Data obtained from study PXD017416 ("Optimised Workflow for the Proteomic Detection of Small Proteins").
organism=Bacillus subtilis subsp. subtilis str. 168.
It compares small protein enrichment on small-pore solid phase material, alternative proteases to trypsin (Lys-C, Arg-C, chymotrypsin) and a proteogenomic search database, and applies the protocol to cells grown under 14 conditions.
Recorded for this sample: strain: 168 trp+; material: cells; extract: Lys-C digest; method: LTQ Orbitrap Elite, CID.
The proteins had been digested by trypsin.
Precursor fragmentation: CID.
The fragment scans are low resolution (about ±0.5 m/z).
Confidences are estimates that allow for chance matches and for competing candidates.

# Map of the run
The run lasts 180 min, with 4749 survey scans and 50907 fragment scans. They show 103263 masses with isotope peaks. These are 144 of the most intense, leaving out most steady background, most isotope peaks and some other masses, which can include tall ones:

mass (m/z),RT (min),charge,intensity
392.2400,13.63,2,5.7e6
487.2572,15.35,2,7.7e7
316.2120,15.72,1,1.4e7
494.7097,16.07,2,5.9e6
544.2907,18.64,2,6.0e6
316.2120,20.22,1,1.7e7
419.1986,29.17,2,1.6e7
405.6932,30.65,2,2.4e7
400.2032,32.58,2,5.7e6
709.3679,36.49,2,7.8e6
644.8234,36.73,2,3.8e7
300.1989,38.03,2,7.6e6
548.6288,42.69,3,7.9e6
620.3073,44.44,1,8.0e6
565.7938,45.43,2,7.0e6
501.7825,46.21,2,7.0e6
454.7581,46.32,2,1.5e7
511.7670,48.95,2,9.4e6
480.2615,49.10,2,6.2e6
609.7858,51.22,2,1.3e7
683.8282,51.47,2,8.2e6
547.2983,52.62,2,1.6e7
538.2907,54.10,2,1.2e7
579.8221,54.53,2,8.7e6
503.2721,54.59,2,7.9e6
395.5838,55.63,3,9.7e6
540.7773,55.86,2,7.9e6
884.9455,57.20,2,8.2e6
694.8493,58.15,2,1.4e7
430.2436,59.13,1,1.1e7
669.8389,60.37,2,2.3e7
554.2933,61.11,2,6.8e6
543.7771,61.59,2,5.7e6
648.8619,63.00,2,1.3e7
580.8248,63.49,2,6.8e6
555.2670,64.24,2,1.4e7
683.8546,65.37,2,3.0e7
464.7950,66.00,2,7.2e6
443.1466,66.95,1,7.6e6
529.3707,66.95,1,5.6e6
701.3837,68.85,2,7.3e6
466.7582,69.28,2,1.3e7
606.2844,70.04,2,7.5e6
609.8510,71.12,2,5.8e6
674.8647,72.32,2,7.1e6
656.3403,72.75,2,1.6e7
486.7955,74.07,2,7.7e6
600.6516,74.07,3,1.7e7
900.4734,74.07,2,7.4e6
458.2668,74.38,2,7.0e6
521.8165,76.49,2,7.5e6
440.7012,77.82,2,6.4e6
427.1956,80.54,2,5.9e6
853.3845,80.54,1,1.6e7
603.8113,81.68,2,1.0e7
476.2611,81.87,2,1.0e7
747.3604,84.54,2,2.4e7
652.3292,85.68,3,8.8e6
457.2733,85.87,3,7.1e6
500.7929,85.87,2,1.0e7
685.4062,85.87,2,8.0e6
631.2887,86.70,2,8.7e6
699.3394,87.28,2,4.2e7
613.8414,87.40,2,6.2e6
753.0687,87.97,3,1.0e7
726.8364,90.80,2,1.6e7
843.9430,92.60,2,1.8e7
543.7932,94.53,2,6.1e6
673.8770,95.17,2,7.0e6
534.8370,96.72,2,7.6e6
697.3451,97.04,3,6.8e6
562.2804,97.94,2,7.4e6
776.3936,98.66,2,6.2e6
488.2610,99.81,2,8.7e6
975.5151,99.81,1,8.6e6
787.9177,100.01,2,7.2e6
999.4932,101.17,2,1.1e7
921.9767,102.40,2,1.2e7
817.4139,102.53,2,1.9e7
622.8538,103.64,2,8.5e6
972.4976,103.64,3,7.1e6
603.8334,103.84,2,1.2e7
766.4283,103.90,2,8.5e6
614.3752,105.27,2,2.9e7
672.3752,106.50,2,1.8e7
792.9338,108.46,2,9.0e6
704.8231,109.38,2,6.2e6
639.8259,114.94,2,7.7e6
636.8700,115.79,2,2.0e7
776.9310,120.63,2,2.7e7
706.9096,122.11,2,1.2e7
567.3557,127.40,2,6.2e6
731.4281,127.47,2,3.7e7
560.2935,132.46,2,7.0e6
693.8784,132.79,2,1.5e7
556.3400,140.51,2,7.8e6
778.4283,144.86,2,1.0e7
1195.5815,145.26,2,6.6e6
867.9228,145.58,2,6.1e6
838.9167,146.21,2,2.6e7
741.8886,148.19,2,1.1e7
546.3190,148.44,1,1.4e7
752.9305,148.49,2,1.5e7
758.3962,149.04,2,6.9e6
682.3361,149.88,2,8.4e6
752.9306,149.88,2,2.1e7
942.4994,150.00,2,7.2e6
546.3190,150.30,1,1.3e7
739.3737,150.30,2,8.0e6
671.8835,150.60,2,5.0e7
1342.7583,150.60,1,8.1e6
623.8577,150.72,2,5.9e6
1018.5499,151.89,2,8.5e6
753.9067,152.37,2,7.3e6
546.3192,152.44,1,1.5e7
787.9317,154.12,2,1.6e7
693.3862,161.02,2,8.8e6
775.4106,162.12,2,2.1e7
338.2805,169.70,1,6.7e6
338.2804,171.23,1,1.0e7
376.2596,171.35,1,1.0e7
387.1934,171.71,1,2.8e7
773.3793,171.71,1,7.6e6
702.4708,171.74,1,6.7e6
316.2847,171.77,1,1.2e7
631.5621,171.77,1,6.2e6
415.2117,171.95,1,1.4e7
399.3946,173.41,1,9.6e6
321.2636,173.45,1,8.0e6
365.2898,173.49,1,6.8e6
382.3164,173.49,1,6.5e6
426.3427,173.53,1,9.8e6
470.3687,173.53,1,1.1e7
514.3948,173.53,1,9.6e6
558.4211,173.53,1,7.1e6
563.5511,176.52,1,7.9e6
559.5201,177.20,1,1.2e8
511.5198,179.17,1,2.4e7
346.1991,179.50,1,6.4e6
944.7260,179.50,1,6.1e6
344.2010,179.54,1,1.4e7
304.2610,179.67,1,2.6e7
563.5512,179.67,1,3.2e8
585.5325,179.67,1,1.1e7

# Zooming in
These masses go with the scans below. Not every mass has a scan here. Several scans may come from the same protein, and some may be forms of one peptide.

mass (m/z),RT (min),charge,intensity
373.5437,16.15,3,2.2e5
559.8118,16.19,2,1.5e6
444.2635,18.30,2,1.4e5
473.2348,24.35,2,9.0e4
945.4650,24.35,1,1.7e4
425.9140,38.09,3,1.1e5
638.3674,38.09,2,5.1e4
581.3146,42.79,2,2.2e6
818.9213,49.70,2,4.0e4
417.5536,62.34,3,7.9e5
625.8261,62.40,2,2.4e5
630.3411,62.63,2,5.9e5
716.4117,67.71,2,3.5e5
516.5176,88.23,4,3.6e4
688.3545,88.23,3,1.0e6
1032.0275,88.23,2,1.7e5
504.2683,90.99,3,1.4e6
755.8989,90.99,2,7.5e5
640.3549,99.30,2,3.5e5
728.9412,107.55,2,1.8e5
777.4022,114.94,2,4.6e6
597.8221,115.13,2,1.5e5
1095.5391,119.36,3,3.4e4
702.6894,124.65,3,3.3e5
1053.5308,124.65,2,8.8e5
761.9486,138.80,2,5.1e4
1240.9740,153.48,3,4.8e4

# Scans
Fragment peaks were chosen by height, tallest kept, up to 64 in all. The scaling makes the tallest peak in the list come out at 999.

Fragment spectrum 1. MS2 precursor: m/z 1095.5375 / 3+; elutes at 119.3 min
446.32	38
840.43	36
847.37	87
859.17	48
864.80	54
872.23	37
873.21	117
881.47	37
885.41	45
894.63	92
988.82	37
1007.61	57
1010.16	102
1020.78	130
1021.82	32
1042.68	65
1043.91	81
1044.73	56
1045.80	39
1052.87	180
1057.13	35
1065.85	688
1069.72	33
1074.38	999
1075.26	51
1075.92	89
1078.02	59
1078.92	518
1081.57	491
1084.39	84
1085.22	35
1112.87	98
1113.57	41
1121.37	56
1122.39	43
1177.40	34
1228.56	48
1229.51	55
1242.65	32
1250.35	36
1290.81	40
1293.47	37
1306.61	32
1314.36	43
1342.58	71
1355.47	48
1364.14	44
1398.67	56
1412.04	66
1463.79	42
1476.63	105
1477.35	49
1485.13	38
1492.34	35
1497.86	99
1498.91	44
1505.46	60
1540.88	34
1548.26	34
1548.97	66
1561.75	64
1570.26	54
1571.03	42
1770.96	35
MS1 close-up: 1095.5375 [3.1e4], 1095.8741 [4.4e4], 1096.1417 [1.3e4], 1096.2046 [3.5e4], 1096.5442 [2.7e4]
Proposed peptide: (carb)-NMERLNQSNDRLC(cam)IPQIDEEQVLEGLK
Estimated probability: 35%
Protein: Branched-chain-amino-acid aminotransferase 2 (ilvK, P39576), if the peptide is right
Ions assigned: 1020.78 y17^2, 1476.63 b24-NH3^2, 1497.86 y13, 894.63 b14^2, 1078.02 y18^2, 1228.56 b10-NH3, 1314.36 b21^2, 1113.57 b9-NH3, 446.32 y4, 1250.35 b20^2, 1770.96 y15, 1242.65 y21^2

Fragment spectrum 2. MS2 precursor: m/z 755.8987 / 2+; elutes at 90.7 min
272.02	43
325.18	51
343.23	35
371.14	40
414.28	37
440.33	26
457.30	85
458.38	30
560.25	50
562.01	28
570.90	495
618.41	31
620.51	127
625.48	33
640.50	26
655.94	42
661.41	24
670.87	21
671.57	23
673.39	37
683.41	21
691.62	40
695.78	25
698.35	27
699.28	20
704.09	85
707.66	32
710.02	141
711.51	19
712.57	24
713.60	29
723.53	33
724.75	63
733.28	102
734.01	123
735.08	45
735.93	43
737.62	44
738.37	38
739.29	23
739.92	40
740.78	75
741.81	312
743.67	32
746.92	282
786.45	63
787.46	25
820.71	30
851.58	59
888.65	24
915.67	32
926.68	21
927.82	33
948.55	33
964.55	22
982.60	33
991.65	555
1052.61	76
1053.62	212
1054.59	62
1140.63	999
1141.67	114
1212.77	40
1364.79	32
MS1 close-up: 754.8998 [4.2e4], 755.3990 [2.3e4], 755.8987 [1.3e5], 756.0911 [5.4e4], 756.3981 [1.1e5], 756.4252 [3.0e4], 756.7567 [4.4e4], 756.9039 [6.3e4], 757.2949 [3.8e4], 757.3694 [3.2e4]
Proposed peptide: EAAVPQEIIEHFK
Estimated probability: 99%
Protein: Citrate synthase 2 (citZ, P39120)
Ions assigned: 1140.63 y9, 570.90 y9^2, 746.92 precursor-H2O^2, 620.51 y10^2, 1141.67 y9 13C, 786.45 y6, 560.25 y4, 272.02 b3, 655.94 y11^2, 371.14 b4, 414.28 y3-NH3, 673.39 y5, 343.23 a4, 440.33 a5, 787.46 y6 13C

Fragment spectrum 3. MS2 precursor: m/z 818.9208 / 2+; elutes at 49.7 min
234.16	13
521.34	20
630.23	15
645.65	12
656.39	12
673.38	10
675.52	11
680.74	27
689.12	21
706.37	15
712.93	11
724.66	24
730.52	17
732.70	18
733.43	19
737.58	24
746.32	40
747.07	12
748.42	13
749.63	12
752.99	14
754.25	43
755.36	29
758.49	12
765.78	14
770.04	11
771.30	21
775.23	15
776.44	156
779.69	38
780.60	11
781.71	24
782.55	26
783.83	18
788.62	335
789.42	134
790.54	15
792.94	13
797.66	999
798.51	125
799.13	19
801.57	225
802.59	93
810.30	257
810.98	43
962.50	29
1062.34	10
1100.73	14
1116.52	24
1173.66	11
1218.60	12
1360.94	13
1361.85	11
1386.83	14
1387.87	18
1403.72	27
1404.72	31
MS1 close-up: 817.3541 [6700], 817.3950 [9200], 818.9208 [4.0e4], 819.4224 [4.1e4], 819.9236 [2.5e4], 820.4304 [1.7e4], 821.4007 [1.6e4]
Proposed peptide: unassigned

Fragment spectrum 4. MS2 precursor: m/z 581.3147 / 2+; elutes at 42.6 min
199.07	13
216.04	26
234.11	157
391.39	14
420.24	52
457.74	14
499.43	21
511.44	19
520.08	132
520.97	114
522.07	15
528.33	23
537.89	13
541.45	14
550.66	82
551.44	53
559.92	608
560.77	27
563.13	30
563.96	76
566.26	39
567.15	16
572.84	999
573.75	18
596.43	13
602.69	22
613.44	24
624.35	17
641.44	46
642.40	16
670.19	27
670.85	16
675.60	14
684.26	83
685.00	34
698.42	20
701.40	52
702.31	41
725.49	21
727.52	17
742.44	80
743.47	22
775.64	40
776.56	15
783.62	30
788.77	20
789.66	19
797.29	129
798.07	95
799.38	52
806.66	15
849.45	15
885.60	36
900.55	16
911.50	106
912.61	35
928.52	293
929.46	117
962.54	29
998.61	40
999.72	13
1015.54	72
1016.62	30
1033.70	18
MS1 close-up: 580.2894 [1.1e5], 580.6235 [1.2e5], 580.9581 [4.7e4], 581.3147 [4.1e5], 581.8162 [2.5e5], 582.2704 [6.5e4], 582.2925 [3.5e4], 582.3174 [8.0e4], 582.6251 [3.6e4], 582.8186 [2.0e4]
Proposed peptide: (carb)-RLTNLTGESK
Estimated probability: 90%
Protein: Citrate synthase 2 (citZ, P39120)
Ions assigned: 928.52 b8, 234.11 y2, 929.46 b8 13C, 911.50 b8-NH3, 742.44 b6, 1015.54 b9, 420.24 y4, 799.38 b7, 641.44 b5, 998.61 b9-NH3, 912.61 b8-NH3 13C, 1016.62 b9 13C, 962.54 y9, 613.44 a5, 528.33 b4, 743.47 b6 13C, 725.49 b6-NH3, 642.40 b5 13C, 999.72 b9-NH3 13C

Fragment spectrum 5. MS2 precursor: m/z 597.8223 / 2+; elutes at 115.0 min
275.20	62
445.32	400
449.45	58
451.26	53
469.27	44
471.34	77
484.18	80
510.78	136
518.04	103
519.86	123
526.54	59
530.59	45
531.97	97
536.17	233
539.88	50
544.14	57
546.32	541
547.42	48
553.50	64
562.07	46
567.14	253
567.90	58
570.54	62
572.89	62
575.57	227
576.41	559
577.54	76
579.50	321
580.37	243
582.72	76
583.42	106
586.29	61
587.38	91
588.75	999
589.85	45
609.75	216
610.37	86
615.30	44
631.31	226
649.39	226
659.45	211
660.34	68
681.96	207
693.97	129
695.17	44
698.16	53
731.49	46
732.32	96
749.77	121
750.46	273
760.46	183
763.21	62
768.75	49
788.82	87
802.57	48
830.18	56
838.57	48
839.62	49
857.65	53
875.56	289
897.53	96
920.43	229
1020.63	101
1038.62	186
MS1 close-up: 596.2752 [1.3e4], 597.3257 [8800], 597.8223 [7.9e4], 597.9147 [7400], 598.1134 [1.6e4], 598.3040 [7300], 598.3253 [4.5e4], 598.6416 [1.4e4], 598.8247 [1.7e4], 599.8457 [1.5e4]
Proposed peptide: (carb)-LYDTITGIQK
Estimated probability: 90%
Protein: Branched-chain-amino-acid aminotransferase 2 (ilvK, P39576)
Ions assigned: 588.75 precursor-H2O^2, 546.32 y5, 445.32 y4, 875.56 y8, 750.46 b6, 536.17 b4, 920.43 b8, 649.39 b5, 631.31 b5-H2O, 659.45 y6, 1038.62 y9, 760.46 y7, 519.86 y9^2, 1020.63 y9-H2O or a9, 732.32 b6-H2O, 660.34 y6 13C, 275.20 y2, 547.42 y5 13C

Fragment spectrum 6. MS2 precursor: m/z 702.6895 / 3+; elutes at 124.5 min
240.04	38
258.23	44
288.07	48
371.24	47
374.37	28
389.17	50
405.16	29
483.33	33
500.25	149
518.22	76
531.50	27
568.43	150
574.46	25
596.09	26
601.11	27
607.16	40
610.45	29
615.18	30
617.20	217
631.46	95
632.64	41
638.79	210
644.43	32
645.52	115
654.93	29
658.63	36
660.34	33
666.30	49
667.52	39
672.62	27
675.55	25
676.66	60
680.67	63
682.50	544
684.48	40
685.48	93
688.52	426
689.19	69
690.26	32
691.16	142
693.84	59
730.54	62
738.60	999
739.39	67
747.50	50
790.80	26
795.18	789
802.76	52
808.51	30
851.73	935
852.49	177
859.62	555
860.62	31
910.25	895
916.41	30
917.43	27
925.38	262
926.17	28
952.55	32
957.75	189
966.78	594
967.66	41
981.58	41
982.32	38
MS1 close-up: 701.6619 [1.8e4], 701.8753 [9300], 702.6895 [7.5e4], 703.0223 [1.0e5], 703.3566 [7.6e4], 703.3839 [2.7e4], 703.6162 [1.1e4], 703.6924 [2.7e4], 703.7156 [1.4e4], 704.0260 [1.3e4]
Proposed peptide: (carb)-MLTEIGEVENAEPYIRAK
Estimated probability: 90%
Protein: Citrate synthase 2 (citZ, P39120)
Ions assigned: 738.60 y13^2, 910.25 y16^2, 795.18 y14^2, 966.78 y17^2, 859.62 y15^2, 688.52 b6, 957.75 y17-H2O^2, 500.25 b4-H2O, 645.52 y11^2, 631.46 b5, 518.22 b4, 747.50 y6, 389.17 b3, 371.24 b3-H2O, 632.64 b5 13C, 916.41 b8, 531.50 y9^2, 596.09 y10^2

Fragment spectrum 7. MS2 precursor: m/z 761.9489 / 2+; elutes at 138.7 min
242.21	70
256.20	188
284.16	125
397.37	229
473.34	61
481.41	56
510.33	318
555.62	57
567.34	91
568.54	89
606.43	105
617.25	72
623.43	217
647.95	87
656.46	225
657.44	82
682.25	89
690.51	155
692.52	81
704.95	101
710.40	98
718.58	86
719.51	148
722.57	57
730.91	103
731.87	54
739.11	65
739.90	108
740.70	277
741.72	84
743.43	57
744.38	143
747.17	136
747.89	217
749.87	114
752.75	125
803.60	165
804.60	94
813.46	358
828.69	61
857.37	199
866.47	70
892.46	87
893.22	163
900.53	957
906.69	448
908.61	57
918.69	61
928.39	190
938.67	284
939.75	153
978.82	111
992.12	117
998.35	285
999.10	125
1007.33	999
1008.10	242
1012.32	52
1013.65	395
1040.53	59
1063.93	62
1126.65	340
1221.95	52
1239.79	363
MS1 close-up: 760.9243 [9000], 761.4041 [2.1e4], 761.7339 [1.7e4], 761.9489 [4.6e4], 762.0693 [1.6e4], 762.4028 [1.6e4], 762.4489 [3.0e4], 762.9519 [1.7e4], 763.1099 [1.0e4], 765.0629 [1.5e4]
Proposed peptide: (cam)-LLIILSPVGSYYK
Estimated probability: 65%
Protein: Branched-chain-amino-acid aminotransferase 2 (ilvK, P39576), if the peptide is right
Ions assigned: 900.53 y8, 906.69 b8, 1013.65 y9, 1239.79 y11, 813.46 y7, 1126.65 y10, 510.33 b4, 397.37 b3, 623.43 b5, 256.20 a2, 284.16 b2, 692.52 b6-H2O, 617.25 y5, 473.34 y3

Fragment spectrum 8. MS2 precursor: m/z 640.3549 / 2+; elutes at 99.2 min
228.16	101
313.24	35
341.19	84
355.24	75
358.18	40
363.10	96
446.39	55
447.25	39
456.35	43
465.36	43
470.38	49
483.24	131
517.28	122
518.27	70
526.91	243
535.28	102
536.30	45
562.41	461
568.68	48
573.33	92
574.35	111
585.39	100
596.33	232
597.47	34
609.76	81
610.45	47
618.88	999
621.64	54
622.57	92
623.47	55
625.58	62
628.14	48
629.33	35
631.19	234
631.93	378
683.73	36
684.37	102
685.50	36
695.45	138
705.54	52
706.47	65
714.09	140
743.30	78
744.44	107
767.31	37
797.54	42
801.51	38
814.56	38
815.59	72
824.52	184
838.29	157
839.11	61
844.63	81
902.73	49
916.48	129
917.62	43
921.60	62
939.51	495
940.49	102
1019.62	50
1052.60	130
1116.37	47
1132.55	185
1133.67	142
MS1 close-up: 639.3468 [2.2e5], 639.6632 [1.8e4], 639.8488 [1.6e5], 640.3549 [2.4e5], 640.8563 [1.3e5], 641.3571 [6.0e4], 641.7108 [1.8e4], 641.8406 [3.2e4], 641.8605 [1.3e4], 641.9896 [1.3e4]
Proposed peptide: (carb)-IAIDEVIQAHK
Estimated probability: 85%
Protein: Branched-chain-amino-acid aminotransferase 2 (ilvK, P39576)
Ions assigned: 939.51 y8, 562.41 y10^2, 526.91 y9^2, 631.19 precursor-H2O^2, 596.33 y5, 824.52 y7, 1133.67 b10, 695.45 y6, 483.24 y4, 1052.60 y9, 940.49 y8 13C, 684.37 b6, 228.16 b2, 585.39 b5, 341.19 b3, 355.24 y3, 921.60 y8-H2O, 470.38 y8^2, 465.36 y4-H2O, 456.35 b4, 797.54 b7, 685.50 b6 13C, 313.24 a3, 597.47 y5 13C

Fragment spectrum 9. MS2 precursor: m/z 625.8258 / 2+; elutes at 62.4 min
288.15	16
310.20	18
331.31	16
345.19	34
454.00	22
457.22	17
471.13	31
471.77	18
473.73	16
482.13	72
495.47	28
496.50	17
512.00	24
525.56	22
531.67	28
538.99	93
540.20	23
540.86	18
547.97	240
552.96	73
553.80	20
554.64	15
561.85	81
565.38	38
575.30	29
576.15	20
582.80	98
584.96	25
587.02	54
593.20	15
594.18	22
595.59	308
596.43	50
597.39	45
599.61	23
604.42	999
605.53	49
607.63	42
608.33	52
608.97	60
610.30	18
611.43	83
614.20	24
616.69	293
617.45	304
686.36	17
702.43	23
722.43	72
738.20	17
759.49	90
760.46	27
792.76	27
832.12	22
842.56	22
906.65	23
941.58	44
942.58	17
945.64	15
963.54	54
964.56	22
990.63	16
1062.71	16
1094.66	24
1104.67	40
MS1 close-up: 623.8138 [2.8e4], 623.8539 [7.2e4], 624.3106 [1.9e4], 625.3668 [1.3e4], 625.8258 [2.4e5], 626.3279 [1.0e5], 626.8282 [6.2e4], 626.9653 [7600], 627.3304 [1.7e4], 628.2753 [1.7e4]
Proposed peptide: (carb)-IMGFGHRVYK
Estimated probability: 85%
Protein: Citrate synthase 2 (citZ, P39120) (or a close relative)
Ions assigned: 616.69 precursor-H2O^2, 547.97 y9^2, 759.49 y6, 963.54 y8, 941.58 b8, 1104.67 b9, 565.38 y4, 345.19 b3, 760.46 y6 13C, 1094.66 y9, 906.65 y7, 702.43 y5, 842.56 b7, 964.56 y8 13C, 310.20 y2, 686.36 b6, 942.58 b8 13C

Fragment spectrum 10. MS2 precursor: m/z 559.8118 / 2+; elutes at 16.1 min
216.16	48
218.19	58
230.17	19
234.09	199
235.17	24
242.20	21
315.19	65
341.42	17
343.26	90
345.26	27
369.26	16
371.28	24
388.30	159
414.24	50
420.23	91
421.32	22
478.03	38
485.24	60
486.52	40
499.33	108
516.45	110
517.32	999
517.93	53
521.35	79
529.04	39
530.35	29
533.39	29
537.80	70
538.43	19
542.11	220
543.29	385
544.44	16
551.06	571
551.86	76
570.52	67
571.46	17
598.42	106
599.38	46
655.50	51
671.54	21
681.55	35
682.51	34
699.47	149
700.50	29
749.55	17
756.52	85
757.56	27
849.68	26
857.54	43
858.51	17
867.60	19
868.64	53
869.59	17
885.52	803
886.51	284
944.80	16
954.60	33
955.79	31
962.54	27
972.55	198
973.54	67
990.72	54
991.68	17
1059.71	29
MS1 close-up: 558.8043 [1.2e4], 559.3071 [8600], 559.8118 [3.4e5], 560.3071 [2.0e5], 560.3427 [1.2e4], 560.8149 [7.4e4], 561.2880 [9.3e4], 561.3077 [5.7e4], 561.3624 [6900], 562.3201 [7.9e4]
Compared with scan 4, this peptide measures about 43.01 Da lighter. Shared peaks include scan 4's y2, y4 and y9. Moved by the same mass: that scan's b4 to 485.24, b5 to 598.42, b6 to 699.47, b7 to 756.52, b8 to 885.52.
Proposed peptide: RLTNLTGESK
Estimated probability: 99%
Protein: Citrate synthase 2 (citZ, P39120)
Ions assigned: 885.52 b8, 551.06 precursor-H2O^2, 886.51 b8 13C, 234.09 y2, 972.55 b9, 699.47 b6, 598.42 b5, 420.23 y4, 343.26 a3, 756.52 b7, 521.35 y5, 973.54 b9 13C, 485.24 b4, 216.16 y2-H2O, 599.38 b5 13C, 857.54 a8, 681.55 b6-H2O, 954.60 b9-H2O, 700.50 b6 13C, 757.56 b7 13C, 345.26 y3-H2O, 962.54 y9, 371.28 b3, 421.32 y4 13C, 242.20 a2

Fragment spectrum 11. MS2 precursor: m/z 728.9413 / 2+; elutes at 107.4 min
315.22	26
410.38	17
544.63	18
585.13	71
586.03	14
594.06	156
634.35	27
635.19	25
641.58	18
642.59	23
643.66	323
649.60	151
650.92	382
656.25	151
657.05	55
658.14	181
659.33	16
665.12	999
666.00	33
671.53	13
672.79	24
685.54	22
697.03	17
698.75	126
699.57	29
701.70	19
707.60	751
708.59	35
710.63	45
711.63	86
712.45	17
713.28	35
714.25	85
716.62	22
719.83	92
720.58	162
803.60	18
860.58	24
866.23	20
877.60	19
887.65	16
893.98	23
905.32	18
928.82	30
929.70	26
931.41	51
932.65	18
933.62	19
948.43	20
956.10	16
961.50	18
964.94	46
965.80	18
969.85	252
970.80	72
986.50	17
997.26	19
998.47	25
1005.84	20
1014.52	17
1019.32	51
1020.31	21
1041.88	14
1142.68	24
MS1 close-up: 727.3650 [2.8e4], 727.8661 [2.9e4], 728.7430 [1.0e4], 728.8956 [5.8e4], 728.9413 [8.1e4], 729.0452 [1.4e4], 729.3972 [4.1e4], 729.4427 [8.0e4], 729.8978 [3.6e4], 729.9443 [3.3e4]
Proposed peptide: (carb)-VPGLVAAFSRIRK
Estimated probability: 90%
Protein: Citrate synthase 2 (citZ, P39120)
Ions assigned: 658.14 y12^2, 656.25 b12^2, 719.83 precursor-H2O^2, 931.41 y8-NH3, 860.58 y7-NH3, 1142.68 y10-H2O, 948.43 y8

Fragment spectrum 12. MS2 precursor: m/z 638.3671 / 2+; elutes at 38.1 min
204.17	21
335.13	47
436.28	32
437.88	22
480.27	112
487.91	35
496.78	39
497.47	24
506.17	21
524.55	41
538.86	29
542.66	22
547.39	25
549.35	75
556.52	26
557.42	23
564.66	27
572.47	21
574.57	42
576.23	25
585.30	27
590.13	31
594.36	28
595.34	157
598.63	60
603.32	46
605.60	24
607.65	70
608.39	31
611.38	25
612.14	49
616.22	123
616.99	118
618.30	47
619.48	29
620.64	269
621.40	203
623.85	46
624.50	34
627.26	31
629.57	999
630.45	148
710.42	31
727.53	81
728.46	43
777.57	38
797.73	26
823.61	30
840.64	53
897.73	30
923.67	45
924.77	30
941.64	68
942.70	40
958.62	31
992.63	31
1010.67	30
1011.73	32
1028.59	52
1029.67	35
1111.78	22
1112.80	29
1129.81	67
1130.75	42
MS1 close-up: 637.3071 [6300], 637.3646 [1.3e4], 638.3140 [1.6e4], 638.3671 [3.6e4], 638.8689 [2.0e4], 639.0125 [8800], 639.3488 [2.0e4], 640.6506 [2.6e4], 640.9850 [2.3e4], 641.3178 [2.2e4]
Proposed peptide: QTIRVELTSTK
Estimated probability: 99%
Protein: Branched-chain-amino-acid aminotransferase 2 (ilvK, P39576)
Ions assigned: 629.57 precursor-H2O^2, 727.53 b6, 549.35 y5, 941.64 b8, 598.63 b5, 840.64 b7, 923.67 b8-H2O, 728.46 b6 13C, 942.70 b8 13C, 777.57 y7, 436.28 y4, 1011.73 b9-NH3, 710.42 b6-NH3, 924.77 b8-H2O 13C, 1010.67 b9-H2O, 823.61 b7-NH3, 1112.80 b10-NH3, 1111.78 b10-H2O

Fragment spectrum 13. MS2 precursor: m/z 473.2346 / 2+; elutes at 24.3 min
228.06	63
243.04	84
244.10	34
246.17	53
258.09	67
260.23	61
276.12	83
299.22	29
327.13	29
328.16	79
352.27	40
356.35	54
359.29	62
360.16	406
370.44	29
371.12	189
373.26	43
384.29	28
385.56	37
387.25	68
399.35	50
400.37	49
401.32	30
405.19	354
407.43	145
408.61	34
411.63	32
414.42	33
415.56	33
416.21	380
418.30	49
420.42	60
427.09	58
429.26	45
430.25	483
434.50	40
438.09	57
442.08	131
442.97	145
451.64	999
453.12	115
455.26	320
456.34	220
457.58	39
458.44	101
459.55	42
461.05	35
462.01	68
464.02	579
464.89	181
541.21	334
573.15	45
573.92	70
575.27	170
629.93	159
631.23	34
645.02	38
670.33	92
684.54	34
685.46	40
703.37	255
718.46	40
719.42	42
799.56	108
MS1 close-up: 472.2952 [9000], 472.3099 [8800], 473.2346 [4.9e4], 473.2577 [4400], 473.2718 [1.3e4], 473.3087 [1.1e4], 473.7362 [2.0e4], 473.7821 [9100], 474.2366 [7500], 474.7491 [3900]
Proposed peptide: (carb)-AQQVAEEK
Estimated probability: 90%
Protein: Branched-chain-amino-acid aminotransferase 2 (ilvK, P39576)
Ions assigned: 464.02 precursor-H2O^2, 416.21 y7^2, 405.19 y3, 541.21 b5, 703.37 y6, 371.12 b3, 575.27 y5, 453.12 b4-NH3, 670.33 b6, 243.04 b2, 276.12 y2, 387.25 y3-H2O, 258.09 y2-H2O

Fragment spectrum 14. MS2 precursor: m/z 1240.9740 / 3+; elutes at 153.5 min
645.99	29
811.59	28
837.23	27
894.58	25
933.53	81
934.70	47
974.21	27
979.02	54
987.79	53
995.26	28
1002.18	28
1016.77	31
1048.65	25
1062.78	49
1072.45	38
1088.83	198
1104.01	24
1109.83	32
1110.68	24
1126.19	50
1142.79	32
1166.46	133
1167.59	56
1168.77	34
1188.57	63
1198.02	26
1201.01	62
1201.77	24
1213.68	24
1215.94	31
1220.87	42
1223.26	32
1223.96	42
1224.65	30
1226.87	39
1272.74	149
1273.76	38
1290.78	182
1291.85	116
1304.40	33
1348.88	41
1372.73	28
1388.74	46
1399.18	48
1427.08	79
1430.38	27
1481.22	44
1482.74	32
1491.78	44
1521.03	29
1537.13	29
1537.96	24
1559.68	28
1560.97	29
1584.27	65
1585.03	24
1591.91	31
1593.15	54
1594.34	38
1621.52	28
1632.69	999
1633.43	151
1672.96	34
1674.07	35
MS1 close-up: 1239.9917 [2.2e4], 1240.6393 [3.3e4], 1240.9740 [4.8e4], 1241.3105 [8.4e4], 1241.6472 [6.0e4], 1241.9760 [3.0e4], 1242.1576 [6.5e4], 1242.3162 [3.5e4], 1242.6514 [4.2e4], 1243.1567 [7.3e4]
Proposed peptide: (carb)-DWIPNAEGTSLYIRPFIIATEPFLGVAASHTYK
Estimated probability: 30%
Protein: Branched-chain-amino-acid aminotransferase 2 (ilvK, P39576), if the peptide is right
Ions assigned: 1632.69 y30^2, 1088.83 y30^3, 1290.78 y12, 1272.74 y12-H2O, 1166.46 y21^2, 1291.85 y12 13C, 933.53 y9, 934.70 y9 13C, 1273.76 y12-H2O 13C, 1304.40 y23^2, 1109.83 y20^2, 1591.91 y15

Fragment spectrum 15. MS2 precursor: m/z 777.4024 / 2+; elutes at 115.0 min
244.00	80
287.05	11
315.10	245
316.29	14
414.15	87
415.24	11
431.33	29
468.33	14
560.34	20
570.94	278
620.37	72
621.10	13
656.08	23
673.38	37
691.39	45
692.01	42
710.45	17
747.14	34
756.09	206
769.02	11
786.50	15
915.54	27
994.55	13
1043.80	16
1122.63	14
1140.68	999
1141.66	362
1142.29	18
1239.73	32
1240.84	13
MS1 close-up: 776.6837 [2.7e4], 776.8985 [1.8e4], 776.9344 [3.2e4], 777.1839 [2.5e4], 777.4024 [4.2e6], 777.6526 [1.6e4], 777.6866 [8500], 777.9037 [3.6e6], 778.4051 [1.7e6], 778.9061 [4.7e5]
Relative to scan 2, the neutral mass is about 43.01 Da heavier. Shared peaks include scan 2's y4, y5, y9, y9^2, y10^2 and y11^2. Moved by the same mass: that scan's b3 to 315.10, b4 to 414.15.
Proposed peptide: (carb)-EAAVPQEIIEHFK
Estimated probability: 90%
Protein: Citrate synthase 2 (citZ, P39120)
Ions assigned: 1140.68 y9, 1141.66 y9 13C, 570.94 y9^2, 315.10 b3, 414.15 b4, 244.00 b2, 620.37 y10^2, 691.39 y12^2, 673.38 y5, 1239.73 y10, 431.33 y3, 915.54 y7, 656.08 y11^2, 560.34 y4, 1122.63 y9-H2O, 994.55 b9, 1240.84 y10 13C, 415.24 b4 13C

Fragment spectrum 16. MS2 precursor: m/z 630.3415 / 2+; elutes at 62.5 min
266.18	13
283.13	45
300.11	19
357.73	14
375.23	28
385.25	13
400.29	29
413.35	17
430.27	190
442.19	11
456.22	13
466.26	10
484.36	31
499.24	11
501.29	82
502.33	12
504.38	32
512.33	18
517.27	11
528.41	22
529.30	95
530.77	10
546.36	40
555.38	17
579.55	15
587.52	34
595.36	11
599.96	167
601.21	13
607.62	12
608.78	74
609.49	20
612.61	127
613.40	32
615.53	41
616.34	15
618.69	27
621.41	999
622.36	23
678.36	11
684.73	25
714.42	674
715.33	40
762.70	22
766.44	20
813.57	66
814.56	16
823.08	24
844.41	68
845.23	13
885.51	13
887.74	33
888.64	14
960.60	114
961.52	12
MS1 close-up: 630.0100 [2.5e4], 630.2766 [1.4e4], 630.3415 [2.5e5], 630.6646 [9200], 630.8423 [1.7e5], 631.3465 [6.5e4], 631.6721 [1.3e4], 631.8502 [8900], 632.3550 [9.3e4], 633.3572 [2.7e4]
Proposed peptide: QK(carb)FVPIEERA
Estimated probability: 55%
Other candidates: (carb)-QKFVPIEERA - 30%
Protein: Citrate synthase 2 (citZ, P39120)
Ions assigned (top candidate): 621.41 precursor-H2O^2, 714.42 y6, 430.27 b3-NH3, 960.60 y8, 529.30 b4-NH3, 813.57 y7, 283.13 b2-NH3, 546.36 b4, 715.33 y6 13C, 504.38 y4, 375.23 y3, 528.41 b4-H2O, 814.56 y7 13C, 961.52 y8 13C

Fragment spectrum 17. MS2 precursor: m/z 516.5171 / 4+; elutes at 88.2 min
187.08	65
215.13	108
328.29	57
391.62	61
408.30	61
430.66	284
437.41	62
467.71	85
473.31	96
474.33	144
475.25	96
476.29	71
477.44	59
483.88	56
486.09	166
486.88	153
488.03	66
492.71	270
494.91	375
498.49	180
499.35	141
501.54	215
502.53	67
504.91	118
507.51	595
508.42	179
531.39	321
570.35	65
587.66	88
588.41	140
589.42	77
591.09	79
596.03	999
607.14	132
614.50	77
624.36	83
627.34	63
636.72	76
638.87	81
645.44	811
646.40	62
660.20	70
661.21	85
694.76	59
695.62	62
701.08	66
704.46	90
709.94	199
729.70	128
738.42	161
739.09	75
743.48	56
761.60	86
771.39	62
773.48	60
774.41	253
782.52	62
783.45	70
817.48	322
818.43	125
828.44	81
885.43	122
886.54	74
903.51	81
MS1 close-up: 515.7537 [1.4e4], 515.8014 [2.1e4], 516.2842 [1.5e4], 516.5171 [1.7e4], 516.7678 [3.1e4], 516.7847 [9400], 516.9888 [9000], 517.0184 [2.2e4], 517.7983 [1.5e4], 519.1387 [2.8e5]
Relative to scan 6, the neutral mass is about 43.01 Da lighter. The peaks in common include scan 6's y9^2, y10^2 and y13^2. Moved by the same mass: that scan's b5 to 588.41.
Proposed peptide: MLTEIGEVENAEPYIRAK
Estimated probability: 99%
Protein: Citrate synthase 2 (citZ, P39120)
Ions assigned: 596.03 y10^2, 645.44 b6 or y11^2, 531.39 y9^2, 492.71 y13^3 or b9-H2O^2, 774.41 b7, 709.94 y12^2, 738.42 y13^2, 588.41 b5, 607.14 y16^3, 570.35 b5-H2O, 627.34 b6-H2O, 328.29 b3-H2O

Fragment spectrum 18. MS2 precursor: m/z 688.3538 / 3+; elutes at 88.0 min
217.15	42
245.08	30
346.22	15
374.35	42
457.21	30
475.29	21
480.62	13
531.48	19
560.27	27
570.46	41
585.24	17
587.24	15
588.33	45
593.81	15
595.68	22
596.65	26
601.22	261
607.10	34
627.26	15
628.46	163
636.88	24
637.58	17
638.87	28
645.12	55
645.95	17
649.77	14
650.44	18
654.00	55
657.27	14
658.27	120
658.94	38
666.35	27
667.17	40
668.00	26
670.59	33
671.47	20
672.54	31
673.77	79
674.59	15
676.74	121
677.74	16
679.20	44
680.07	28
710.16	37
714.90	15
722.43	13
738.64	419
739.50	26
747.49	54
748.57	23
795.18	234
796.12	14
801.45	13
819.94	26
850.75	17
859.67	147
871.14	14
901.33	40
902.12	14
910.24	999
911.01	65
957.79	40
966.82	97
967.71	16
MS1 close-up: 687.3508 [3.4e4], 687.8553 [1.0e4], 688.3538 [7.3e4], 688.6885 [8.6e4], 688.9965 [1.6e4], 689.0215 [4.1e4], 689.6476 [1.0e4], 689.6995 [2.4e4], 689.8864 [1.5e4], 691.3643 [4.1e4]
Same neutral mass as scan 17, at another charge and at about the same time. Recurring here: that scan's b5, y12^2 and y13^2.
Proposed peptide: MLTEIGEVENAEPYIRAK
Estimated probability: 99%
Protein: Citrate synthase 2 (citZ, P39120)
Ions assigned: 910.24 y16^2, 738.64 y13^2, 601.22 y16-H2O^3, 795.18 y14^2, 859.67 y15^2, 966.82 y17^2, 747.49 y6, 588.33 b5, 217.15 a2, 658.94 b12^2, 710.16 y12^2, 245.08 b2, 457.21 b4-H2O, 748.57 y6 13C, 475.29 b4

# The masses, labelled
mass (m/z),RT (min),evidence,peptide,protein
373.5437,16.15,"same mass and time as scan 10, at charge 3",RLTNLTGESK,citZ
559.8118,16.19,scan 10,RLTNLTGESK,citZ
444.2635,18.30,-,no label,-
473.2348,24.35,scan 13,(carb)-AQQVAEEK,ilvK
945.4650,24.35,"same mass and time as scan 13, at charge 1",(carb)-AQQVAEEK,ilvK
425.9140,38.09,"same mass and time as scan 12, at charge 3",QTIRVELTSTK,ilvK
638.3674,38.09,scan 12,QTIRVELTSTK,ilvK
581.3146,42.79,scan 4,(carb)-RLTNLTGESK,citZ
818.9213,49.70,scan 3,no label,-
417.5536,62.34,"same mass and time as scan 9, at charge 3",(carb)-IMGFGHRVYK,citZ (or a close relative)
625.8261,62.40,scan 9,(carb)-IMGFGHRVYK,citZ (or a close relative)
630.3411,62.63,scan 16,QK(carb)FVPIEERA (site uncertain),citZ
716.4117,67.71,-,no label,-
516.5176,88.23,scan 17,MLTEIGEVENAEPYIRAK,citZ
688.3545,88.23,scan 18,MLTEIGEVENAEPYIRAK,citZ
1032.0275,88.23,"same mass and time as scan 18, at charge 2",MLTEIGEVENAEPYIRAK,citZ
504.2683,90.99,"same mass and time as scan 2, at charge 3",EAAVPQEIIEHFK,citZ
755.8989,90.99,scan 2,EAAVPQEIIEHFK,citZ
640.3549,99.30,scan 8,(carb)-IAIDEVIQAHK,ilvK
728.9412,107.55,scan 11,(carb)-VPGLVAAFSRIRK,citZ
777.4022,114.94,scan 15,(carb)-EAAVPQEIIEHFK,citZ
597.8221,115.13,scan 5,(carb)-LYDTITGIQK,ilvK
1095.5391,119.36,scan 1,(carb)-NMERLNQSNDRLC(cam)IPQIDEEQVLEGLK (only a guess),"ilvK, if the peptide is right"
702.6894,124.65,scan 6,(carb)-MLTEIGEVENAEPYIRAK,citZ
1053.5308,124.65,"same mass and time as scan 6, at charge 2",(carb)-MLTEIGEVENAEPYIRAK,citZ
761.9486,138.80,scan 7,(cam)-LLIILSPVGSYYK (uncertain),"ilvK, if the peptide is right"
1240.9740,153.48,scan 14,(carb)-DWIPNAEGTSLYIRPFIIATEPFLGVAASHTYK (only a guess),"ilvK, if the peptide is right"

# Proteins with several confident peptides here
- Scans 2, 4, 6, 9, 10, 11, 15, 16, 17 and 18: 6 peptides of Citrate synthase 2 (citZ, P39120). These scans cover residues 69-81, 127-139, 228-245, 252-261, 276-285 and 363-372 of its 372 residues. 1 of the peptides could also come from a close relative.
- Scans 5, 8, 12 and 13: 4 peptides of Branched-chain-amino-acid aminotransferase 2 (ilvK, P39576). These scans cover residues 4-14, 208-215, 281-291 and 334-343 of its 363 residues. Scans 1, 7 and 14 may belong here too.